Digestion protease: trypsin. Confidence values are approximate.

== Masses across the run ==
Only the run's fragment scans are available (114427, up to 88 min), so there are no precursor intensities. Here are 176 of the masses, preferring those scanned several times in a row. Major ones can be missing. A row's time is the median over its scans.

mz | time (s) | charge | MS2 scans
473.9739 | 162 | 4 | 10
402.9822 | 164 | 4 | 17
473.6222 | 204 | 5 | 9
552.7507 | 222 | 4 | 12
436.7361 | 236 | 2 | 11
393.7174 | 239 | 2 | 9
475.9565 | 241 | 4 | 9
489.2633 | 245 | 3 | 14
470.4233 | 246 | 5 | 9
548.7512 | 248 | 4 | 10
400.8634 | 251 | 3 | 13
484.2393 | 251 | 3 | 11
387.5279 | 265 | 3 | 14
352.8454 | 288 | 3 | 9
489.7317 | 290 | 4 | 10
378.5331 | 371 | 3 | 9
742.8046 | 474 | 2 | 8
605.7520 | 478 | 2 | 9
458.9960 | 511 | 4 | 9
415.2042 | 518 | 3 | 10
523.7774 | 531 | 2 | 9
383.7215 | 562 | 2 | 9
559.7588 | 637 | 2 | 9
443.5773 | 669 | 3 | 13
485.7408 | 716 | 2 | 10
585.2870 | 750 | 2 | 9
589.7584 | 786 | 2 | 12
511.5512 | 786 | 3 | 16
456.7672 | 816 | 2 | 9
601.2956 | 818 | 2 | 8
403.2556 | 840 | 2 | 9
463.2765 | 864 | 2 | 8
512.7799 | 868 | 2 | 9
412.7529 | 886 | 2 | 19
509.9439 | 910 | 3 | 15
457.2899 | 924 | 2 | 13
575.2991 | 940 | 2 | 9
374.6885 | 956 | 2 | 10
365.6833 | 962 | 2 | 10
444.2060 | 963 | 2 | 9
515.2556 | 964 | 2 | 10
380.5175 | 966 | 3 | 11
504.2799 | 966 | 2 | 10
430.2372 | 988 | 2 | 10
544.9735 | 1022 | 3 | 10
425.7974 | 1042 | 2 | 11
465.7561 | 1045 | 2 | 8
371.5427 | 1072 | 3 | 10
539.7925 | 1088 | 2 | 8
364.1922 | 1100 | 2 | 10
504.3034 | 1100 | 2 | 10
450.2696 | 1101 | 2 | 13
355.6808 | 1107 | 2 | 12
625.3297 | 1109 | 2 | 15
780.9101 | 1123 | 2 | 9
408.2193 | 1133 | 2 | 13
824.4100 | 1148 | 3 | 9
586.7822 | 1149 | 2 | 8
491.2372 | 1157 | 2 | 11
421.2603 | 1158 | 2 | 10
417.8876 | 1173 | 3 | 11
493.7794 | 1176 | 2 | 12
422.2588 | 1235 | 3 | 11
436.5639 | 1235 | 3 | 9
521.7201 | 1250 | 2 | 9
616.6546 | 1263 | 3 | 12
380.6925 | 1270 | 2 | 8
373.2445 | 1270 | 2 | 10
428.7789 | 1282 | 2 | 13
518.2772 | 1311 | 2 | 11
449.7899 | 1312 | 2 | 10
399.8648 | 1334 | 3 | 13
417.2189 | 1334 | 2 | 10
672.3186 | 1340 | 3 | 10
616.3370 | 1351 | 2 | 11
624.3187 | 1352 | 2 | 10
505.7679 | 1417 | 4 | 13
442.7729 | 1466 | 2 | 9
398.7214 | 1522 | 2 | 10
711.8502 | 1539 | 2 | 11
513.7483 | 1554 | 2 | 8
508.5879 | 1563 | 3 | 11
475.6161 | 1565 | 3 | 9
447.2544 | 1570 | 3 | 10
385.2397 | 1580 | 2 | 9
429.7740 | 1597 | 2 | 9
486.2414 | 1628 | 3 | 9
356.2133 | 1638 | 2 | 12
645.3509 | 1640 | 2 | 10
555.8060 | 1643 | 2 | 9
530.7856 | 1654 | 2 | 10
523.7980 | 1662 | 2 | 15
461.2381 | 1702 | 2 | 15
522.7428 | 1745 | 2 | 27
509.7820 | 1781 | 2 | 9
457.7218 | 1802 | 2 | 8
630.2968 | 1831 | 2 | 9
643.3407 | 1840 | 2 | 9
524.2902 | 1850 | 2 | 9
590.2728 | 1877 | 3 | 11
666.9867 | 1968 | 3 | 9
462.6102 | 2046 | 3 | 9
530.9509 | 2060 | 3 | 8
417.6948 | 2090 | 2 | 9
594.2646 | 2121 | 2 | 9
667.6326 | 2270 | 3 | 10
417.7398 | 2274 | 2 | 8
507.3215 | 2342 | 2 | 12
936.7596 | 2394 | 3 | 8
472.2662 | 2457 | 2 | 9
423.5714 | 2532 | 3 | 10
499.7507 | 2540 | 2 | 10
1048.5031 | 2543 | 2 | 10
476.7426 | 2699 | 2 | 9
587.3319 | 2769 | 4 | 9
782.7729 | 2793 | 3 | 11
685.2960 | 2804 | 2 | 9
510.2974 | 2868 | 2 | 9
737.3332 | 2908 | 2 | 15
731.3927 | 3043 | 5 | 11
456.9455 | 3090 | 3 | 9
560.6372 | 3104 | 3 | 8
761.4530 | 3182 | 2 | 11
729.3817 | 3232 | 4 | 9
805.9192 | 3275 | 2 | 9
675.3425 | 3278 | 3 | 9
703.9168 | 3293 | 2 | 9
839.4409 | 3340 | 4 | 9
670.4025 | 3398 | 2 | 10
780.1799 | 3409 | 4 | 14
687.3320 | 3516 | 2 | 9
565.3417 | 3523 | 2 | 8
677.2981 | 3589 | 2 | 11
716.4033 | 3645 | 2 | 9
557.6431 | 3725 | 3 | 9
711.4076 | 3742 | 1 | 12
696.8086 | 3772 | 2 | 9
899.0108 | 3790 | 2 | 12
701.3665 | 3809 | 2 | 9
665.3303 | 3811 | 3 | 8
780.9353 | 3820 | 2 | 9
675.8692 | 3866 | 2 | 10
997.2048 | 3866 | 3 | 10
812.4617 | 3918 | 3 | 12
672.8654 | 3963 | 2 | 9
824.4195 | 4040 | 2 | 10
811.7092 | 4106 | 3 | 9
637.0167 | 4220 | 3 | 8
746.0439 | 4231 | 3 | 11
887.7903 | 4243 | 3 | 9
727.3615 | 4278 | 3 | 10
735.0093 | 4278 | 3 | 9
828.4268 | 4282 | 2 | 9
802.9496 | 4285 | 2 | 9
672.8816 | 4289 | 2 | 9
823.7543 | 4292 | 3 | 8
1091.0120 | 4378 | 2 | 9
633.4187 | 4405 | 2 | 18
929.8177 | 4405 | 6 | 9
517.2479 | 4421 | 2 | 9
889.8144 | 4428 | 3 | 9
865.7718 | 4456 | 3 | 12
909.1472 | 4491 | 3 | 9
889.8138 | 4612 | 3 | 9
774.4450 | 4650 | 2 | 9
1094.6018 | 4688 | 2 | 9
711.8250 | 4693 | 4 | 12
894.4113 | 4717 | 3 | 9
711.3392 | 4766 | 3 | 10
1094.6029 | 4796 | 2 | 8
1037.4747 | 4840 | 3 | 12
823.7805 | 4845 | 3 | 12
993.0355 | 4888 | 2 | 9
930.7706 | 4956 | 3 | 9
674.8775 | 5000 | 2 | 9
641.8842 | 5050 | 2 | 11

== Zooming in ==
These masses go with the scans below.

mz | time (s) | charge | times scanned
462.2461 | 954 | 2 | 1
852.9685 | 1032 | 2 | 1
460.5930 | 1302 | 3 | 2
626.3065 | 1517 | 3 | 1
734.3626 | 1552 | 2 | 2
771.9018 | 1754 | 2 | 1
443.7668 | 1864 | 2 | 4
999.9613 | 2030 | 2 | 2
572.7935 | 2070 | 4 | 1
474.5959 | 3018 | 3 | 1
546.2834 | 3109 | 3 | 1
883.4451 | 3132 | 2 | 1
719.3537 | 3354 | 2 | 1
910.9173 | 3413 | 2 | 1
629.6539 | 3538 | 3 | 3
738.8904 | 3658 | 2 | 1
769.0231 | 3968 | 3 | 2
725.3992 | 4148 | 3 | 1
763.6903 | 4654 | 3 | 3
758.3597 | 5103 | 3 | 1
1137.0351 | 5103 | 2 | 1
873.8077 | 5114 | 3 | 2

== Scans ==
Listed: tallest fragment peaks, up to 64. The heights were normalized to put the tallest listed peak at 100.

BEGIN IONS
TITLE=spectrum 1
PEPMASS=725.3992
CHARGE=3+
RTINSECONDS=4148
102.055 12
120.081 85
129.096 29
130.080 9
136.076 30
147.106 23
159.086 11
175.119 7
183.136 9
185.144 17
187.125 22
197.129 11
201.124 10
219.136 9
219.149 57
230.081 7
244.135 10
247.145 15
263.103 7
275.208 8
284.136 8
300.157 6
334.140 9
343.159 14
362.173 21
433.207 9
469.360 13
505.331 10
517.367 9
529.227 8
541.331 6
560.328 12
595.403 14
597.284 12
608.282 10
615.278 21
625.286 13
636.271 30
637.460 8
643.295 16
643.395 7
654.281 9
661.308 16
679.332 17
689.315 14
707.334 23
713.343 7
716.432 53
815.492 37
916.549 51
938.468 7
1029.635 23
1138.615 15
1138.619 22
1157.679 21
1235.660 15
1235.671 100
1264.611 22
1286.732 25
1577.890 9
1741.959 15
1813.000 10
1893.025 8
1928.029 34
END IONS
Assigned peaks:
275.208  y2+
716.432  y7+
815.492  y8+
916.549  y9+
1029.635  y10+
1157.679  y11+
1286.732  y12+
1741.959  y16+
1813.000  y17+
1928.029  y18+
247.145  b2+
362.173  b3+
433.207  b4+
219.149  a2+
300.157  int DAL
334.140  int FDA
343.159  int LND
102.055  imm E
120.081  imm F
Candidates: {"VFDALNDLEQLTVGVDAVKK": "90%"}

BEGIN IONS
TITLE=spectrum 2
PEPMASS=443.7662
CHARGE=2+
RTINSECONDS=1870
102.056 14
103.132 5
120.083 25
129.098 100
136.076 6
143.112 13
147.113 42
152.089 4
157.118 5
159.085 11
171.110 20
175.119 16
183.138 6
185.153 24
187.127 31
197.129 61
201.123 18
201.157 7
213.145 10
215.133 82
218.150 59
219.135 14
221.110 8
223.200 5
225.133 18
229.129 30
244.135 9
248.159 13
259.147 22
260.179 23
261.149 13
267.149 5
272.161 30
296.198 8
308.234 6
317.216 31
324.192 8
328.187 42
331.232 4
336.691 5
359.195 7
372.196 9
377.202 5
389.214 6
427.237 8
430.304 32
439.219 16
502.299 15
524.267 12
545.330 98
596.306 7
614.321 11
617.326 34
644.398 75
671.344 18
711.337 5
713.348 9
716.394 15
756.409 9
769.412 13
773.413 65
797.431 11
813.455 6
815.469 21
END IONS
Assigned peaks:
147.113  y1+
218.150  y2+
317.216  y3+
430.304  y4+
545.330  y5+
644.398  y6+
201.123  y2-NH3+
324.192  b3-H2O+
439.219  b4-H2O+
102.056  a1+
328.187  int LVD
Candidates: {"ELVDLVAK": "98%"}

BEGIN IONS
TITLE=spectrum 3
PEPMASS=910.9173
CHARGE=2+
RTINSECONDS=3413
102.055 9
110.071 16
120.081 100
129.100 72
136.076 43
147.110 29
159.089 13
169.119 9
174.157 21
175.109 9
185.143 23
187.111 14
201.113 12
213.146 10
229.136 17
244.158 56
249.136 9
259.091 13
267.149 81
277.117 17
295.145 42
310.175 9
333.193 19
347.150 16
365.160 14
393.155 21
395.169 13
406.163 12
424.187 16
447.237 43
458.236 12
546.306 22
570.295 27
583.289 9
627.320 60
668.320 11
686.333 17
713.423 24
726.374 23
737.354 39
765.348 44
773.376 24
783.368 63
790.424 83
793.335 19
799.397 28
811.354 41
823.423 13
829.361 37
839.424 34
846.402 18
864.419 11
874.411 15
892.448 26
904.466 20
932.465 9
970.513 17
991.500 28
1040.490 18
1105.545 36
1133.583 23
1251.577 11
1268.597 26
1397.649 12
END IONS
Assigned peaks:
147.110  y1+
333.193  y2+
447.237  y3+
546.306  y4+
790.424  y6+
904.466  y7+
991.500  y8+
1105.545  y9+
1268.597  y10+
1397.649  y11+
295.145  b2+
424.187  b3+
1251.577  y10-NH3+
267.149  a2+
406.163  int FEE
102.055  imm E
120.081  imm F
136.076  imm Y
159.089  imm W
Candidates: {"FFEEYNSNPFVNWK": "99%"}

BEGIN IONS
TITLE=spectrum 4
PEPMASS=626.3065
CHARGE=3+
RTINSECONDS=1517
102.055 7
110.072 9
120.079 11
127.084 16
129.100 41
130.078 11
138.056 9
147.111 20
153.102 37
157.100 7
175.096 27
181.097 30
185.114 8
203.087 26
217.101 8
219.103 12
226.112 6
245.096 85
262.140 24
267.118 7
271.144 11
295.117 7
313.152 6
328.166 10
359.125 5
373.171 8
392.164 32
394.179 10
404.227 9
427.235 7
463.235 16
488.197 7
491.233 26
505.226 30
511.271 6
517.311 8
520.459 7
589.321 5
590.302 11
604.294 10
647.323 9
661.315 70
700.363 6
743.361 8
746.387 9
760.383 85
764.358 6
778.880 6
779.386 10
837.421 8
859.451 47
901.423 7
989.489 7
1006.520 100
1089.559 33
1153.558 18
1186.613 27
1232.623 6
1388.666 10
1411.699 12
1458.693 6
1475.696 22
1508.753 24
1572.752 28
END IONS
Assigned peaks:
147.111  y1+
589.321  y5+
1232.623  y11+
245.096  b2+
700.363  y13-H2O++
181.097  b2-CH4SO+
217.101  a2+
102.055  imm E
Candidates: {"M[+15.9949]PVDGKDTAQEVDDVLK picked at isotope +1": "15%", "MP[+15.9949]VDGKDTAQEVDDVLK picked at isotope +1": "15%", "another sequence or form": "70%"}
Too few site-determining ions to place the modification firmly.

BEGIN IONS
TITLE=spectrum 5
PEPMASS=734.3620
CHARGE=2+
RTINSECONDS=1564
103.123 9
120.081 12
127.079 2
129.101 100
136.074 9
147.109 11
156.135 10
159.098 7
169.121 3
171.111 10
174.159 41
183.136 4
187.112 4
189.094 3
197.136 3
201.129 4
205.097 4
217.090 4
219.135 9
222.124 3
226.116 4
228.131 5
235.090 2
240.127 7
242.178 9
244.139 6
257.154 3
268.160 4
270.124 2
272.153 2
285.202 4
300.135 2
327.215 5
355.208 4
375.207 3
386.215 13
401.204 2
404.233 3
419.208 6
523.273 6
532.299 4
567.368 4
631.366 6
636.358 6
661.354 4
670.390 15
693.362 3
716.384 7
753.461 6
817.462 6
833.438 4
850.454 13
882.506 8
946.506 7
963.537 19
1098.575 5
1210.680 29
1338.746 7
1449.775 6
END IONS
Assigned peaks:
419.208  y3+
532.299  y4+
631.366  y5+
817.462  y7+
946.506  y8+
205.097  b2+
355.208  y3-CH4SO+
753.461  y7-CH4SO+
882.506  y8-CH4SO+
1098.575  y10-CH4SO+
120.081  imm F
Candidates: {"FGTSEESVVLPM[+15.9949]R": "70%", "FGTSEESVVLP[+15.9949]MR": "10%", "another sequence or form": "20%"}
Too few site-determining ions to place the modification firmly.

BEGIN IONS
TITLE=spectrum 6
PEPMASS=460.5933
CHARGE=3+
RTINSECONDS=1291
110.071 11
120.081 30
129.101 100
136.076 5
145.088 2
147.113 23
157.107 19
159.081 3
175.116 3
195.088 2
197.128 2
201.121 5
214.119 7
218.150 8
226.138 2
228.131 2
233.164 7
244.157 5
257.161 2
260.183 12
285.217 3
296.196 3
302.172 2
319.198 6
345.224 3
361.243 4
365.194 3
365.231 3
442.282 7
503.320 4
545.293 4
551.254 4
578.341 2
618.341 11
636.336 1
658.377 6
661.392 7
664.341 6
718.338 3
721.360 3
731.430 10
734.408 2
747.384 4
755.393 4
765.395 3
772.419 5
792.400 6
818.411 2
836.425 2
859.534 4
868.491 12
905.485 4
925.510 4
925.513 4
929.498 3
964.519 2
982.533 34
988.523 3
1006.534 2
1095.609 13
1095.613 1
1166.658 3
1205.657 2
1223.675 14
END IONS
Assigned peaks:
147.113  y1+
218.150  y2+
319.198  y3+
503.320  y5+
618.341  y6+
731.430  y7+
868.491  y8+
925.510  y9+
982.533  y10+
1095.613  y11+
1166.658  y12+
1223.675  y13+
214.119  b3+
201.121  y2-NH3+
302.172  y3-NH3+
964.519  y10-H2O+
1205.657  y13-H2O+
129.101  a2+
195.088  int GH
365.194  int IGGH
110.071  imm H
Candidates: {"GVGAIGGHIDALTAK": "99%"}

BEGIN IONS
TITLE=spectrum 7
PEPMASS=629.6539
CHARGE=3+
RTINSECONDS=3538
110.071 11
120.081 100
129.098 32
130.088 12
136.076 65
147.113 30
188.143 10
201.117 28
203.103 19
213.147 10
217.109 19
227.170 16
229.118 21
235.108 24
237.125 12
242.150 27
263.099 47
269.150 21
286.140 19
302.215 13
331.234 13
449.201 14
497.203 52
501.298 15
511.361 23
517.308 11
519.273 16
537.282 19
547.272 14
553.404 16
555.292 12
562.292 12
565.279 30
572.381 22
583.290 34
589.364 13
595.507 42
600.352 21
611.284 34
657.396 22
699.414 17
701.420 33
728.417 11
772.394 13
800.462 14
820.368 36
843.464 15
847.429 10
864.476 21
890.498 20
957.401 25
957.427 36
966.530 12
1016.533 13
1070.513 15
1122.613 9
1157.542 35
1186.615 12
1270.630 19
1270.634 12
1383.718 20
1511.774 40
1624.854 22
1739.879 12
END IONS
Assigned peaks:
147.113  y1+
203.103  y3++
820.368  y8+
957.427  y9+
1070.513  y10+
1157.542  y11+
1270.630  y12+
1383.718  y13+
1511.774  y15+
1624.854  y16+
1739.879  y17+
263.099  b2+
130.088  y1-NH3+
235.108  a2+
242.150  int LGA
286.140  int DLG
110.071  imm H
120.081  imm F
Candidates: {"FDLGALLSLHGEASAEEK": "98%"}

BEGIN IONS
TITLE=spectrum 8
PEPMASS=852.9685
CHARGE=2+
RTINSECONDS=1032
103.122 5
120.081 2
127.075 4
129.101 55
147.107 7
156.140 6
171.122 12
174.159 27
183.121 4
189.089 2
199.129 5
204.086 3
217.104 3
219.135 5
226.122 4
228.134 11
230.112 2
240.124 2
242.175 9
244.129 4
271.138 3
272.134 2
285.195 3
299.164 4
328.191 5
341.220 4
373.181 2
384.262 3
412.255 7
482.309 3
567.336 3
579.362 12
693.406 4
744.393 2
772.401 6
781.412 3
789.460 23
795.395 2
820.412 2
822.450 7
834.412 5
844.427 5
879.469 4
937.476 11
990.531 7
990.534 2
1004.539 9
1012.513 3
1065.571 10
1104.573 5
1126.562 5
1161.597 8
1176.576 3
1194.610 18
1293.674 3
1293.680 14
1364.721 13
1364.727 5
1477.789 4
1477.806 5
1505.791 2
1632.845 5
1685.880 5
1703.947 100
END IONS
Assigned peaks:
482.309  y4+
579.362  y5+
693.406  y6+
822.450  y7+
937.476  y8+
1065.571  y9+
1194.610  y10+
1293.680  y11+
1364.721  y12+
1477.806  y13+
228.134  b3+
341.220  b4+
412.255  b5+
384.262  a5+
Candidates: {"GAVLAVEKDENPPPIR": "99%"}

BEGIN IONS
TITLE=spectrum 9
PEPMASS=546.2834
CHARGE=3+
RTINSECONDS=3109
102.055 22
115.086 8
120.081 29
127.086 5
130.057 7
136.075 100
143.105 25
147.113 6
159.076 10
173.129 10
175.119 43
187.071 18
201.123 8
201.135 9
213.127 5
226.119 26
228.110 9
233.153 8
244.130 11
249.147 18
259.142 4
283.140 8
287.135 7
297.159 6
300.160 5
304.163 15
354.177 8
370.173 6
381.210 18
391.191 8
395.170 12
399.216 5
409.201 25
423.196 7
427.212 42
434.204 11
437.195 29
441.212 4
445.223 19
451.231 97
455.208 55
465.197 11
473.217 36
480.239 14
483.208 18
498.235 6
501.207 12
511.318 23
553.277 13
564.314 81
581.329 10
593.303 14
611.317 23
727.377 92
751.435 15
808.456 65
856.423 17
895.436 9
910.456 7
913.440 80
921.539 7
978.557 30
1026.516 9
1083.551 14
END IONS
Assigned peaks:
175.119  y1+
304.163  y2+
451.231  y3+
226.119  y3++
564.314  y4+
727.377  y5+
856.423  y6+
913.440  y7+
1026.516  y8+
1083.551  y9+
201.123  b2+
611.317  b7+
910.456  b10+
287.135  y2-NH3+
434.204  y3-NH3+
895.436  y7-H2O+
593.303  b7-H2O+
173.129  a2+
159.076  int GE-CO
187.071  int GE
283.140  int GPQ
354.177  int GPQA
370.173  int SGPQ
102.055  imm E
120.081  imm F
136.075  imm Y
Candidates: {"LSGPQAGLGEYLFER": "99%"}

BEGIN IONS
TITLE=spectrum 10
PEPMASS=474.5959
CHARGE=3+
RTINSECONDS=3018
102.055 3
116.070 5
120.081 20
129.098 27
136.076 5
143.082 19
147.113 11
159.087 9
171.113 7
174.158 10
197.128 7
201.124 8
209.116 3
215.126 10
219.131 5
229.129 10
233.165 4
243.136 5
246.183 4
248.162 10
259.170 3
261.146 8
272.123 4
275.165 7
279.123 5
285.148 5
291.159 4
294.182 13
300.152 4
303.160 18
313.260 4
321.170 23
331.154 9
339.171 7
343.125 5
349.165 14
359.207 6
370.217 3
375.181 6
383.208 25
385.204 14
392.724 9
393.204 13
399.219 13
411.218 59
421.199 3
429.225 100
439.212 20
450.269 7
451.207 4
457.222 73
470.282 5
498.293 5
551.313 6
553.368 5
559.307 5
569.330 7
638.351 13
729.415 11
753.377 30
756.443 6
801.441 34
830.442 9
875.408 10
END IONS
Assigned peaks:
147.113  y1+
294.182  y2+
197.128  y3++
450.269  y4+
551.313  y5+
638.351  y6+
753.377  y7+
171.113  b2+
385.204  b4+
498.293  b5+
569.330  b6+
120.081  imm F
Candidates: {"LGVDIAVDSTGVFK picked at isotope +1": "99%"}

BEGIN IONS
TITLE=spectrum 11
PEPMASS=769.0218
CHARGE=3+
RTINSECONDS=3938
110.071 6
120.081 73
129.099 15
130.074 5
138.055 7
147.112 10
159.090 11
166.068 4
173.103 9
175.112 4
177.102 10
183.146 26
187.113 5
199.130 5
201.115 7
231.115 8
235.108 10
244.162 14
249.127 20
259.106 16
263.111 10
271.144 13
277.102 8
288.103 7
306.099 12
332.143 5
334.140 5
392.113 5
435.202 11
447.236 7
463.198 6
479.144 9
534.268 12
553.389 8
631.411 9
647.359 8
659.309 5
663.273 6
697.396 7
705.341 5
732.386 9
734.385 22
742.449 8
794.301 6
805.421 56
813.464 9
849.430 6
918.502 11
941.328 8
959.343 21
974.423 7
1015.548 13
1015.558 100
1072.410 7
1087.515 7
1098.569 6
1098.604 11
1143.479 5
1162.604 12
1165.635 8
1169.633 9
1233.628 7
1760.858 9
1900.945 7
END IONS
Assigned peaks:
147.112  y1+
447.236  y4+
534.268  y5+
647.359  y6+
734.385  y7+
805.421  y8+
918.502  y9+
1015.558  y10+
1162.604  y11+
1233.628  y12+
334.140  b3+
959.343  b8+
1143.479  b10+
1169.633  y12-CH4SO+
1760.858  y17-CH4SO+
259.106  b2-H2O+
463.198  b4-H2O+
794.301  b7-H2O+
941.328  b8-H2O+
249.127  a2+
235.108  int FS
392.113  int DEM[+15.9949]
479.144  int SDEM[+15.9949]
120.081  imm F
159.090  imm W
Candidates: {"EFGFSDEM[+15.9949]IAM[+15.9949]PIASLSGGWK": "99%"}

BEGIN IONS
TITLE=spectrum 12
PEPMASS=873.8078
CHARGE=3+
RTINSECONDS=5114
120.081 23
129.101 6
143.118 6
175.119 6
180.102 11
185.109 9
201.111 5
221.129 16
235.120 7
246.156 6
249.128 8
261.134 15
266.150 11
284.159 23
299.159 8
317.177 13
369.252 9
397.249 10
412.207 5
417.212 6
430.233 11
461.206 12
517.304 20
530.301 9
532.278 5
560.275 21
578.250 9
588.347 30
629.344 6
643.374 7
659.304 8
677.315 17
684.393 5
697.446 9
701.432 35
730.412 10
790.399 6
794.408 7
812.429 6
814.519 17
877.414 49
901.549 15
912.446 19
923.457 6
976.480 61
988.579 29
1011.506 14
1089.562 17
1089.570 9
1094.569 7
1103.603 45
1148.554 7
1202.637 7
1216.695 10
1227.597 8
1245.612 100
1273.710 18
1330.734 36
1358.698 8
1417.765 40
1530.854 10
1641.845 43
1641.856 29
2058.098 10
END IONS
Assigned peaks:
175.119  y1+
246.156  y2+
517.304  y5+
588.347  y6+
701.432  y7+
814.519  y8+
901.549  y9+
988.579  y10+
1103.603  y11+
1216.695  y12+
1273.710  y13+
1330.734  y14+
1417.765  y15+
1530.854  y16+
461.206  b4+
560.275  b5+
877.414  b8+
976.480  b9+
1089.562  b10+
532.278  a5+
417.212  int VPYG
530.301  int PYGVL
Candidates: {"LM[+15.9949]AEVPYGVLLSGGLDSSLIASIAAR": "99%"}

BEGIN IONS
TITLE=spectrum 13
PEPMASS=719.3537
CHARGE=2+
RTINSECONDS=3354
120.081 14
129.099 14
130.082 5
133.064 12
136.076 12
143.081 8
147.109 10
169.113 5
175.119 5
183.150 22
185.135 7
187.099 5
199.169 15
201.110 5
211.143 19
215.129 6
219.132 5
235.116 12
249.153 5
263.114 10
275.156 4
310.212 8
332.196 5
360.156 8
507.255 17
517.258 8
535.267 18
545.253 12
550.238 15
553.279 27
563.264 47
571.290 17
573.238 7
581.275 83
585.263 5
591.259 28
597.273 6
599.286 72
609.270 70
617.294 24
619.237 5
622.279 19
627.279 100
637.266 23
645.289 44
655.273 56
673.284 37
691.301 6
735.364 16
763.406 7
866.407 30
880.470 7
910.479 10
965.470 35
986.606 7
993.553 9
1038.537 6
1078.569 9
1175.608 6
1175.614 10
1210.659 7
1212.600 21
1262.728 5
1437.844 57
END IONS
Assigned peaks:
175.119  y1+
507.255  y5+
622.279  y6+
735.364  y7+
866.407  y8+
965.470  y9+
1078.569  y10+
1175.608  y11+
360.156  b3+
120.081  imm F
Candidates: {"DFPIVMLN[+0.9840]STGSR": "90%"}

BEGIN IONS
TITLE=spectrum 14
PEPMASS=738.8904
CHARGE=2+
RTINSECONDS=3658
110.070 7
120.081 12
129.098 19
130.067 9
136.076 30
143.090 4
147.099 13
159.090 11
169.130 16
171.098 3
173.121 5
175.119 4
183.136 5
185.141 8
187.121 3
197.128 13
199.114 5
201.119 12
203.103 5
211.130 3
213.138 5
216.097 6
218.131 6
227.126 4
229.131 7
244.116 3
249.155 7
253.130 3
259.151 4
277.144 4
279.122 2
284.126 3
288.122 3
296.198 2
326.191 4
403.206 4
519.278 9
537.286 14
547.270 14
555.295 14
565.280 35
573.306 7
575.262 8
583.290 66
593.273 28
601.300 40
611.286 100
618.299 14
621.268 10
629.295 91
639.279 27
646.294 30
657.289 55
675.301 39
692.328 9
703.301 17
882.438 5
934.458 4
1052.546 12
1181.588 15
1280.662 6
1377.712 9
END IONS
Assigned peaks: no ion series assigned
Candidates: no confident match

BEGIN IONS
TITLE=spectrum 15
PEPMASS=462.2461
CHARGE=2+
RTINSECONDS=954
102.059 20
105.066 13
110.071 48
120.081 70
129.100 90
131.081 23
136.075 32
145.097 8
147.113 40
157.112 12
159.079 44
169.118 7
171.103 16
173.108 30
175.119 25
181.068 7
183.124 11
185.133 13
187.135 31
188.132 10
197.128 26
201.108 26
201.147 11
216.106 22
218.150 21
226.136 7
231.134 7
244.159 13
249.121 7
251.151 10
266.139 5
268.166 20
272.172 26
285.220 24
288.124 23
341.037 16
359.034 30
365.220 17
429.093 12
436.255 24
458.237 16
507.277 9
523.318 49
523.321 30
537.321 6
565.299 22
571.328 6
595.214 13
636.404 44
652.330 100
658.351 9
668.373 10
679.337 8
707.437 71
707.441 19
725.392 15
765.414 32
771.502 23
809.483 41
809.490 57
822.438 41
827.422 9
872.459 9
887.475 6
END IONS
Assigned peaks:
147.113  y1+
218.150  y2+
365.220  y3+
436.255  y4+
565.299  y5+
652.330  y6+
765.414  y7+
822.438  y8+
159.079  b2+
131.081  a2+
120.081  imm F
Candidates: {"TGLSEAFAK": "99%"}

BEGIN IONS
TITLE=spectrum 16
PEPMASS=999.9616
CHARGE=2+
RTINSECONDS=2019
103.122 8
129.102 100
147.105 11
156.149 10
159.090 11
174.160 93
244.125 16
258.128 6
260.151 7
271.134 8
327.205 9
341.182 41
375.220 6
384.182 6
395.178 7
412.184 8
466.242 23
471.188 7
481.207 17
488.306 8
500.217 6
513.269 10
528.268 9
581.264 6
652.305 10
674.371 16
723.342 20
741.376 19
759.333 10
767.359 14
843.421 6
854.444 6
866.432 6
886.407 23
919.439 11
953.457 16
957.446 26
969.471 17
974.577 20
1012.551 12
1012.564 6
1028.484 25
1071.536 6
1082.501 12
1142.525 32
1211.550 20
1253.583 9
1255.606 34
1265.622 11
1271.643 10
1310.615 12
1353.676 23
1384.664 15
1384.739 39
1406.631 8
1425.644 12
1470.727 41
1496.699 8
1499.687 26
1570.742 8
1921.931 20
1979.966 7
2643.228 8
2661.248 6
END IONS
Assigned peaks:
767.359  y6+
866.432  y7+
953.457  y8+
1082.501  y9+
1211.550  y10+
1310.615  y11+
1425.644  y12+
1496.699  y13+
129.102  y1-H2O+
Candidates: {"LTSNSADVEESVTDEFQK": "90%"}

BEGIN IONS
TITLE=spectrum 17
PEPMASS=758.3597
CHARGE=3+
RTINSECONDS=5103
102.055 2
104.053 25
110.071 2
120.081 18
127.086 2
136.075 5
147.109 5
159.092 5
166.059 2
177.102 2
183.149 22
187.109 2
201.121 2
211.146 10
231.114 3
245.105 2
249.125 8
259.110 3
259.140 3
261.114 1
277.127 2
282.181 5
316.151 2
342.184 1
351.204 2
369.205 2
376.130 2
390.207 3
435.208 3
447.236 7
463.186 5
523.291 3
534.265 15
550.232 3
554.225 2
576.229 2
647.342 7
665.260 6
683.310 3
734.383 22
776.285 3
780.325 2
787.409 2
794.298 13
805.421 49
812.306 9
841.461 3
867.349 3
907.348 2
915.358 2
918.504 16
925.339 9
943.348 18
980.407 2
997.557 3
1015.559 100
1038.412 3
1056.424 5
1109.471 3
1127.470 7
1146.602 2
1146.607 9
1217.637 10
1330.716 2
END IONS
Relative to scan 11, this peptide measures about 31.99 Da lighter. The peaks in common include that scan's y4+, y5+, y7+, y8+, y9+ and y10+.
Assigned peaks:
390.207  y3+
447.236  y4+
534.265  y5+
647.342  y6+
734.383  y7+
805.421  y8+
918.504  y9+
1015.559  y10+
1146.602  y11+
1217.637  y12+
1330.716  y13+
812.306  b7+
943.348  b8+
1056.424  b9+
1127.470  b10+
787.409  y8-H2O+
997.557  y10-H2O+
259.110  b2-H2O+
550.232  b5-H2O+
665.260  b6-H2O+
794.298  b7-H2O+
925.339  b8-H2O+
1038.412  b9-H2O+
1109.471  b10-H2O+
102.055  a1+
249.125  a2+
915.358  a8+
183.149  int PI-CO
211.146  int PI
282.181  int PIA
342.184  int MPI
104.053  imm M
120.081  imm F
159.092  imm W
Candidates: {"EFGFSDEMIAMPIASLSGGWK": "99%"}

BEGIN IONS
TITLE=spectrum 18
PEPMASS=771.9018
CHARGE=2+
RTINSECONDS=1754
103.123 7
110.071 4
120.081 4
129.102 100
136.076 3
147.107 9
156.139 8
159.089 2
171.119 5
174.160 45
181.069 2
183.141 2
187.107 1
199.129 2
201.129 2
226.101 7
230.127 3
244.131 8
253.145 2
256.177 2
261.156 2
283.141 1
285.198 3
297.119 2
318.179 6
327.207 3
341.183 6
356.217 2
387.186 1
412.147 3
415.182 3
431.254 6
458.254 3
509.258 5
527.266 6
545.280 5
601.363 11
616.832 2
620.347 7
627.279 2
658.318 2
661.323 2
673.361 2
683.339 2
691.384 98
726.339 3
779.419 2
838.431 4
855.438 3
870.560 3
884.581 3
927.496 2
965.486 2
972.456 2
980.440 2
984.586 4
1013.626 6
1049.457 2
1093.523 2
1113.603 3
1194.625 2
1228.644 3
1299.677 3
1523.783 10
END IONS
Assigned peaks:
261.156  y2+
318.179  y3+
431.254  y4+
601.363  y6+
984.586  y10+
1113.603  y11+
1228.644  y12+
1299.677  y13+
129.102  y1-H2O+
244.131  y2-NH3+
297.119  b3-NH3+
412.147  b4-NH3+
980.440  b10-H2O+
1093.523  b11-H2O+
Candidates: {"QNADENVAVGLIGNK picked at isotope +1": "90%"}

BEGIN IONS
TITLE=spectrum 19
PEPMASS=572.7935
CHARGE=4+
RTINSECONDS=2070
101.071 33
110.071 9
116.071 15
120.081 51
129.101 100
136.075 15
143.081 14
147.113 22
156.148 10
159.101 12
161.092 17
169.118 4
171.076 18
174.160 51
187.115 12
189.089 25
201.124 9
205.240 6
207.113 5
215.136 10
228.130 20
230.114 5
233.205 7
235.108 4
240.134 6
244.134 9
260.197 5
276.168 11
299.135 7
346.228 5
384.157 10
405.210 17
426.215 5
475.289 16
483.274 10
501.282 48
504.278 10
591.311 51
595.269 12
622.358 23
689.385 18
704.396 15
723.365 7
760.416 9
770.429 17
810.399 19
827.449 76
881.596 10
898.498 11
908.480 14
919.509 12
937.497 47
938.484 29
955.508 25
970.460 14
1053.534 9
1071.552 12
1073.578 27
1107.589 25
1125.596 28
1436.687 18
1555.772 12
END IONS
Assigned peaks:
276.168  y2+
405.210  y3+
504.278  y4+
591.311  y5+
704.396  y6+
908.480  y8+
228.130  b2+
1436.687  b13+
244.134  y4-NH3++
101.071  imm Q
110.071  imm H
120.081  imm F
136.075  imm Y
Candidates: {"VQLNEYTHSHGIGFISVETR picked at isotope +1": "90%"}

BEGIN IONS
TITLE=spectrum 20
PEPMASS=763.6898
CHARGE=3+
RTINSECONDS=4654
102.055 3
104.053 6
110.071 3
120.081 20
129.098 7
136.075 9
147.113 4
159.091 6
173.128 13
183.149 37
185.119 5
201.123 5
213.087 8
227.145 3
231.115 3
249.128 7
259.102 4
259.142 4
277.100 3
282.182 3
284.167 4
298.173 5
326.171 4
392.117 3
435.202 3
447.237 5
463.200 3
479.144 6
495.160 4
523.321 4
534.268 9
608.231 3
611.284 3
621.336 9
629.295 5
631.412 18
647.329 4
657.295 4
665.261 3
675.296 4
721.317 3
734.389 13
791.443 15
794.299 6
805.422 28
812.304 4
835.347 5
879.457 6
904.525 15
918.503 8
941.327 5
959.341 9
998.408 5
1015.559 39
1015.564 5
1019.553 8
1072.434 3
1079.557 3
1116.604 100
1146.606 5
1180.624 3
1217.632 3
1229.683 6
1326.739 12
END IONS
Relative to scan 11, the neutral mass is about 16.00 Da lighter. The peaks in common include that scan's b8+, y1+, y4+, y5+, y7+, y8+, y9+ and y10+. Shifted by that mass: that scan's y11+ to 1146.606, y12+ to 1217.632.
Assigned peaks:
147.113  y1+
447.237  y4+
534.268  y5+
734.389  y7+
805.422  y8+
918.503  y9+
1015.559  y10+
1146.606  y11+
1217.632  y12+
812.304  b7+
959.341  b8+
1072.434  b9+
463.200  b4-H2O+
665.261  b6-H2O+
794.299  b7-H2O+
941.327  b8-H2O+
102.055  a1+
249.128  a2+
282.182  int PIA
479.144  int SDEM[+15.9949]
104.053  imm M
120.081  imm F
159.091  imm W
Candidates: {"EFGFSDEM[+15.9949]IAMPIASLSGGWK": "99%"}

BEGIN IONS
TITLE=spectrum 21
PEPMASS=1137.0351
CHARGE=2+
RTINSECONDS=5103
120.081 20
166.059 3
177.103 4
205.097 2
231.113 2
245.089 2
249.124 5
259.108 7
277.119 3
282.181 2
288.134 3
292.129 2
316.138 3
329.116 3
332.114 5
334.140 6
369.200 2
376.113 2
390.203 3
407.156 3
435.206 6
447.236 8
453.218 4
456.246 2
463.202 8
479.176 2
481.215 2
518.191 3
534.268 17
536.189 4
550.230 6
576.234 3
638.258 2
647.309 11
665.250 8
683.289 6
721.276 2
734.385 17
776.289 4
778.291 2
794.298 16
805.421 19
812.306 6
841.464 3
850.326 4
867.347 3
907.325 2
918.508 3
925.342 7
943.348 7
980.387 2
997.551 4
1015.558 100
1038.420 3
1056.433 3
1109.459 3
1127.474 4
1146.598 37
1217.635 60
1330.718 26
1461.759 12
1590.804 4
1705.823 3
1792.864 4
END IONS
The same neutral mass as scan 17, in a different charge state and at about the same time. Shared peaks include that scan's y5+, y7+, y8+, y9+, y10+, y11+, y12+ and y13+.
Assigned peaks:
447.236  y4+
534.268  y5+
734.385  y7+
805.421  y8+
918.508  y9+
1015.558  y10+
1146.598  y11+
1217.635  y12+
1330.718  y13+
1461.759  y14+
1590.804  y15+
1705.823  y16+
1792.864  y17+
277.119  b2+
334.140  b3+
812.306  b7+
943.348  b8+
1056.433  b9+
1127.474  b10+
997.551  y10-H2O+
259.108  b2-H2O+
463.202  b4-H2O+
550.230  b5-H2O+
665.250  b6-H2O+
794.298  b7-H2O+
925.342  b8-H2O+
1038.420  b9-H2O+
1109.459  b10-H2O+
249.124  a2+
177.103  int FG-CO
205.097  int FG
282.181  int PIA
292.129  int GFS
407.156  int GFSD
479.176  int FSDE
120.081  imm F
Candidates: {"EFGFSDEMIAMPIASLSGGWK": "99%"}

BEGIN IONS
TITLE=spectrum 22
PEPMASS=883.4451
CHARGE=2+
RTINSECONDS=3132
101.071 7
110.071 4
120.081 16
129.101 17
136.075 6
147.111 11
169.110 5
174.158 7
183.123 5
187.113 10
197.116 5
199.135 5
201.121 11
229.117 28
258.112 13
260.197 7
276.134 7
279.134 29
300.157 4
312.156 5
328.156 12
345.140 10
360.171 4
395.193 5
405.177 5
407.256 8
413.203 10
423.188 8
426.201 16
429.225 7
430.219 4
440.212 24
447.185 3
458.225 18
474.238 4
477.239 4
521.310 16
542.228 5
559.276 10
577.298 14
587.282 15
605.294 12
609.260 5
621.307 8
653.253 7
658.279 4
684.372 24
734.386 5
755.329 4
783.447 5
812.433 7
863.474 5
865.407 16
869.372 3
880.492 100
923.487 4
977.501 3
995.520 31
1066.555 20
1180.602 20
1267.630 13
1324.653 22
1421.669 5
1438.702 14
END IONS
Assigned peaks:
147.111  y1+
260.197  y2+
521.310  y4+
684.372  y5+
783.447  y6+
880.492  y7+
995.520  y8+
1066.555  y9+
1180.602  y10+
1267.630  y11+
1324.653  y12+
1438.702  y13+
229.117  b2+
129.101  y1-H2O+
863.474  y7-NH3+
977.501  y8-H2O+
1421.669  y13-NH3+
869.372  b9-NH3+
201.121  a2+
312.156  int DPV
474.238  int PVYN
621.307  int PVYNF
734.386  int PVYNFL
120.081  imm F
136.075  imm Y
Candidates: {"IDVNGSNADPVYNFLK": "99%"}

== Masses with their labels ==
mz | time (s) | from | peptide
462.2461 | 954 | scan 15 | TGLSEAFAK
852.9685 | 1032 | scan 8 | GAVLAVEKDENPPPIR
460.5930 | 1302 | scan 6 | GVGAIGGHIDALTAK
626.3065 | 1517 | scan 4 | M[+15.9949]PVDGKDTAQEVDDVLK picked at isotope +1 (only a guess)
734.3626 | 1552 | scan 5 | FGTSEESVVLPM[+15.9949]R (site uncertain)
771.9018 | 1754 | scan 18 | QNADENVAVGLIGNK picked at isotope +1
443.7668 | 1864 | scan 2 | ELVDLVAK
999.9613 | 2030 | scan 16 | LTSNSADVEESVTDEFQK
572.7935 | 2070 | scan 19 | VQLNEYTHSHGIGFISVETR picked at isotope +1
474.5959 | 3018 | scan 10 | LGVDIAVDSTGVFK picked at isotope +1
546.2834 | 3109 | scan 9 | LSGPQAGLGEYLFER
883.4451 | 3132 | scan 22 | IDVNGSNADPVYNFLK
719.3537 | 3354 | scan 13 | DFPIVMLN[+0.9840]STGSR
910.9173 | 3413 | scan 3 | FFEEYNSNPFVNWK
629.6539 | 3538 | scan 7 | FDLGALLSLHGEASAEEK
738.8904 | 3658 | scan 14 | unlabelled
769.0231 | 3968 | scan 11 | EFGFSDEM[+15.9949]IAM[+15.9949]PIASLSGGWK
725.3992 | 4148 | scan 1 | VFDALNDLEQLTVGVDAVKK
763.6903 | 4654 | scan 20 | EFGFSDEM[+15.9949]IAMPIASLSGGWK
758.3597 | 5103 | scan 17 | EFGFSDEMIAMPIASLSGGWK
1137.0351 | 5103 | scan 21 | EFGFSDEMIAMPIASLSGGWK
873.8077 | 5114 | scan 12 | LM[+15.9949]AEVPYGVLLSGGLDSSLIASIAAR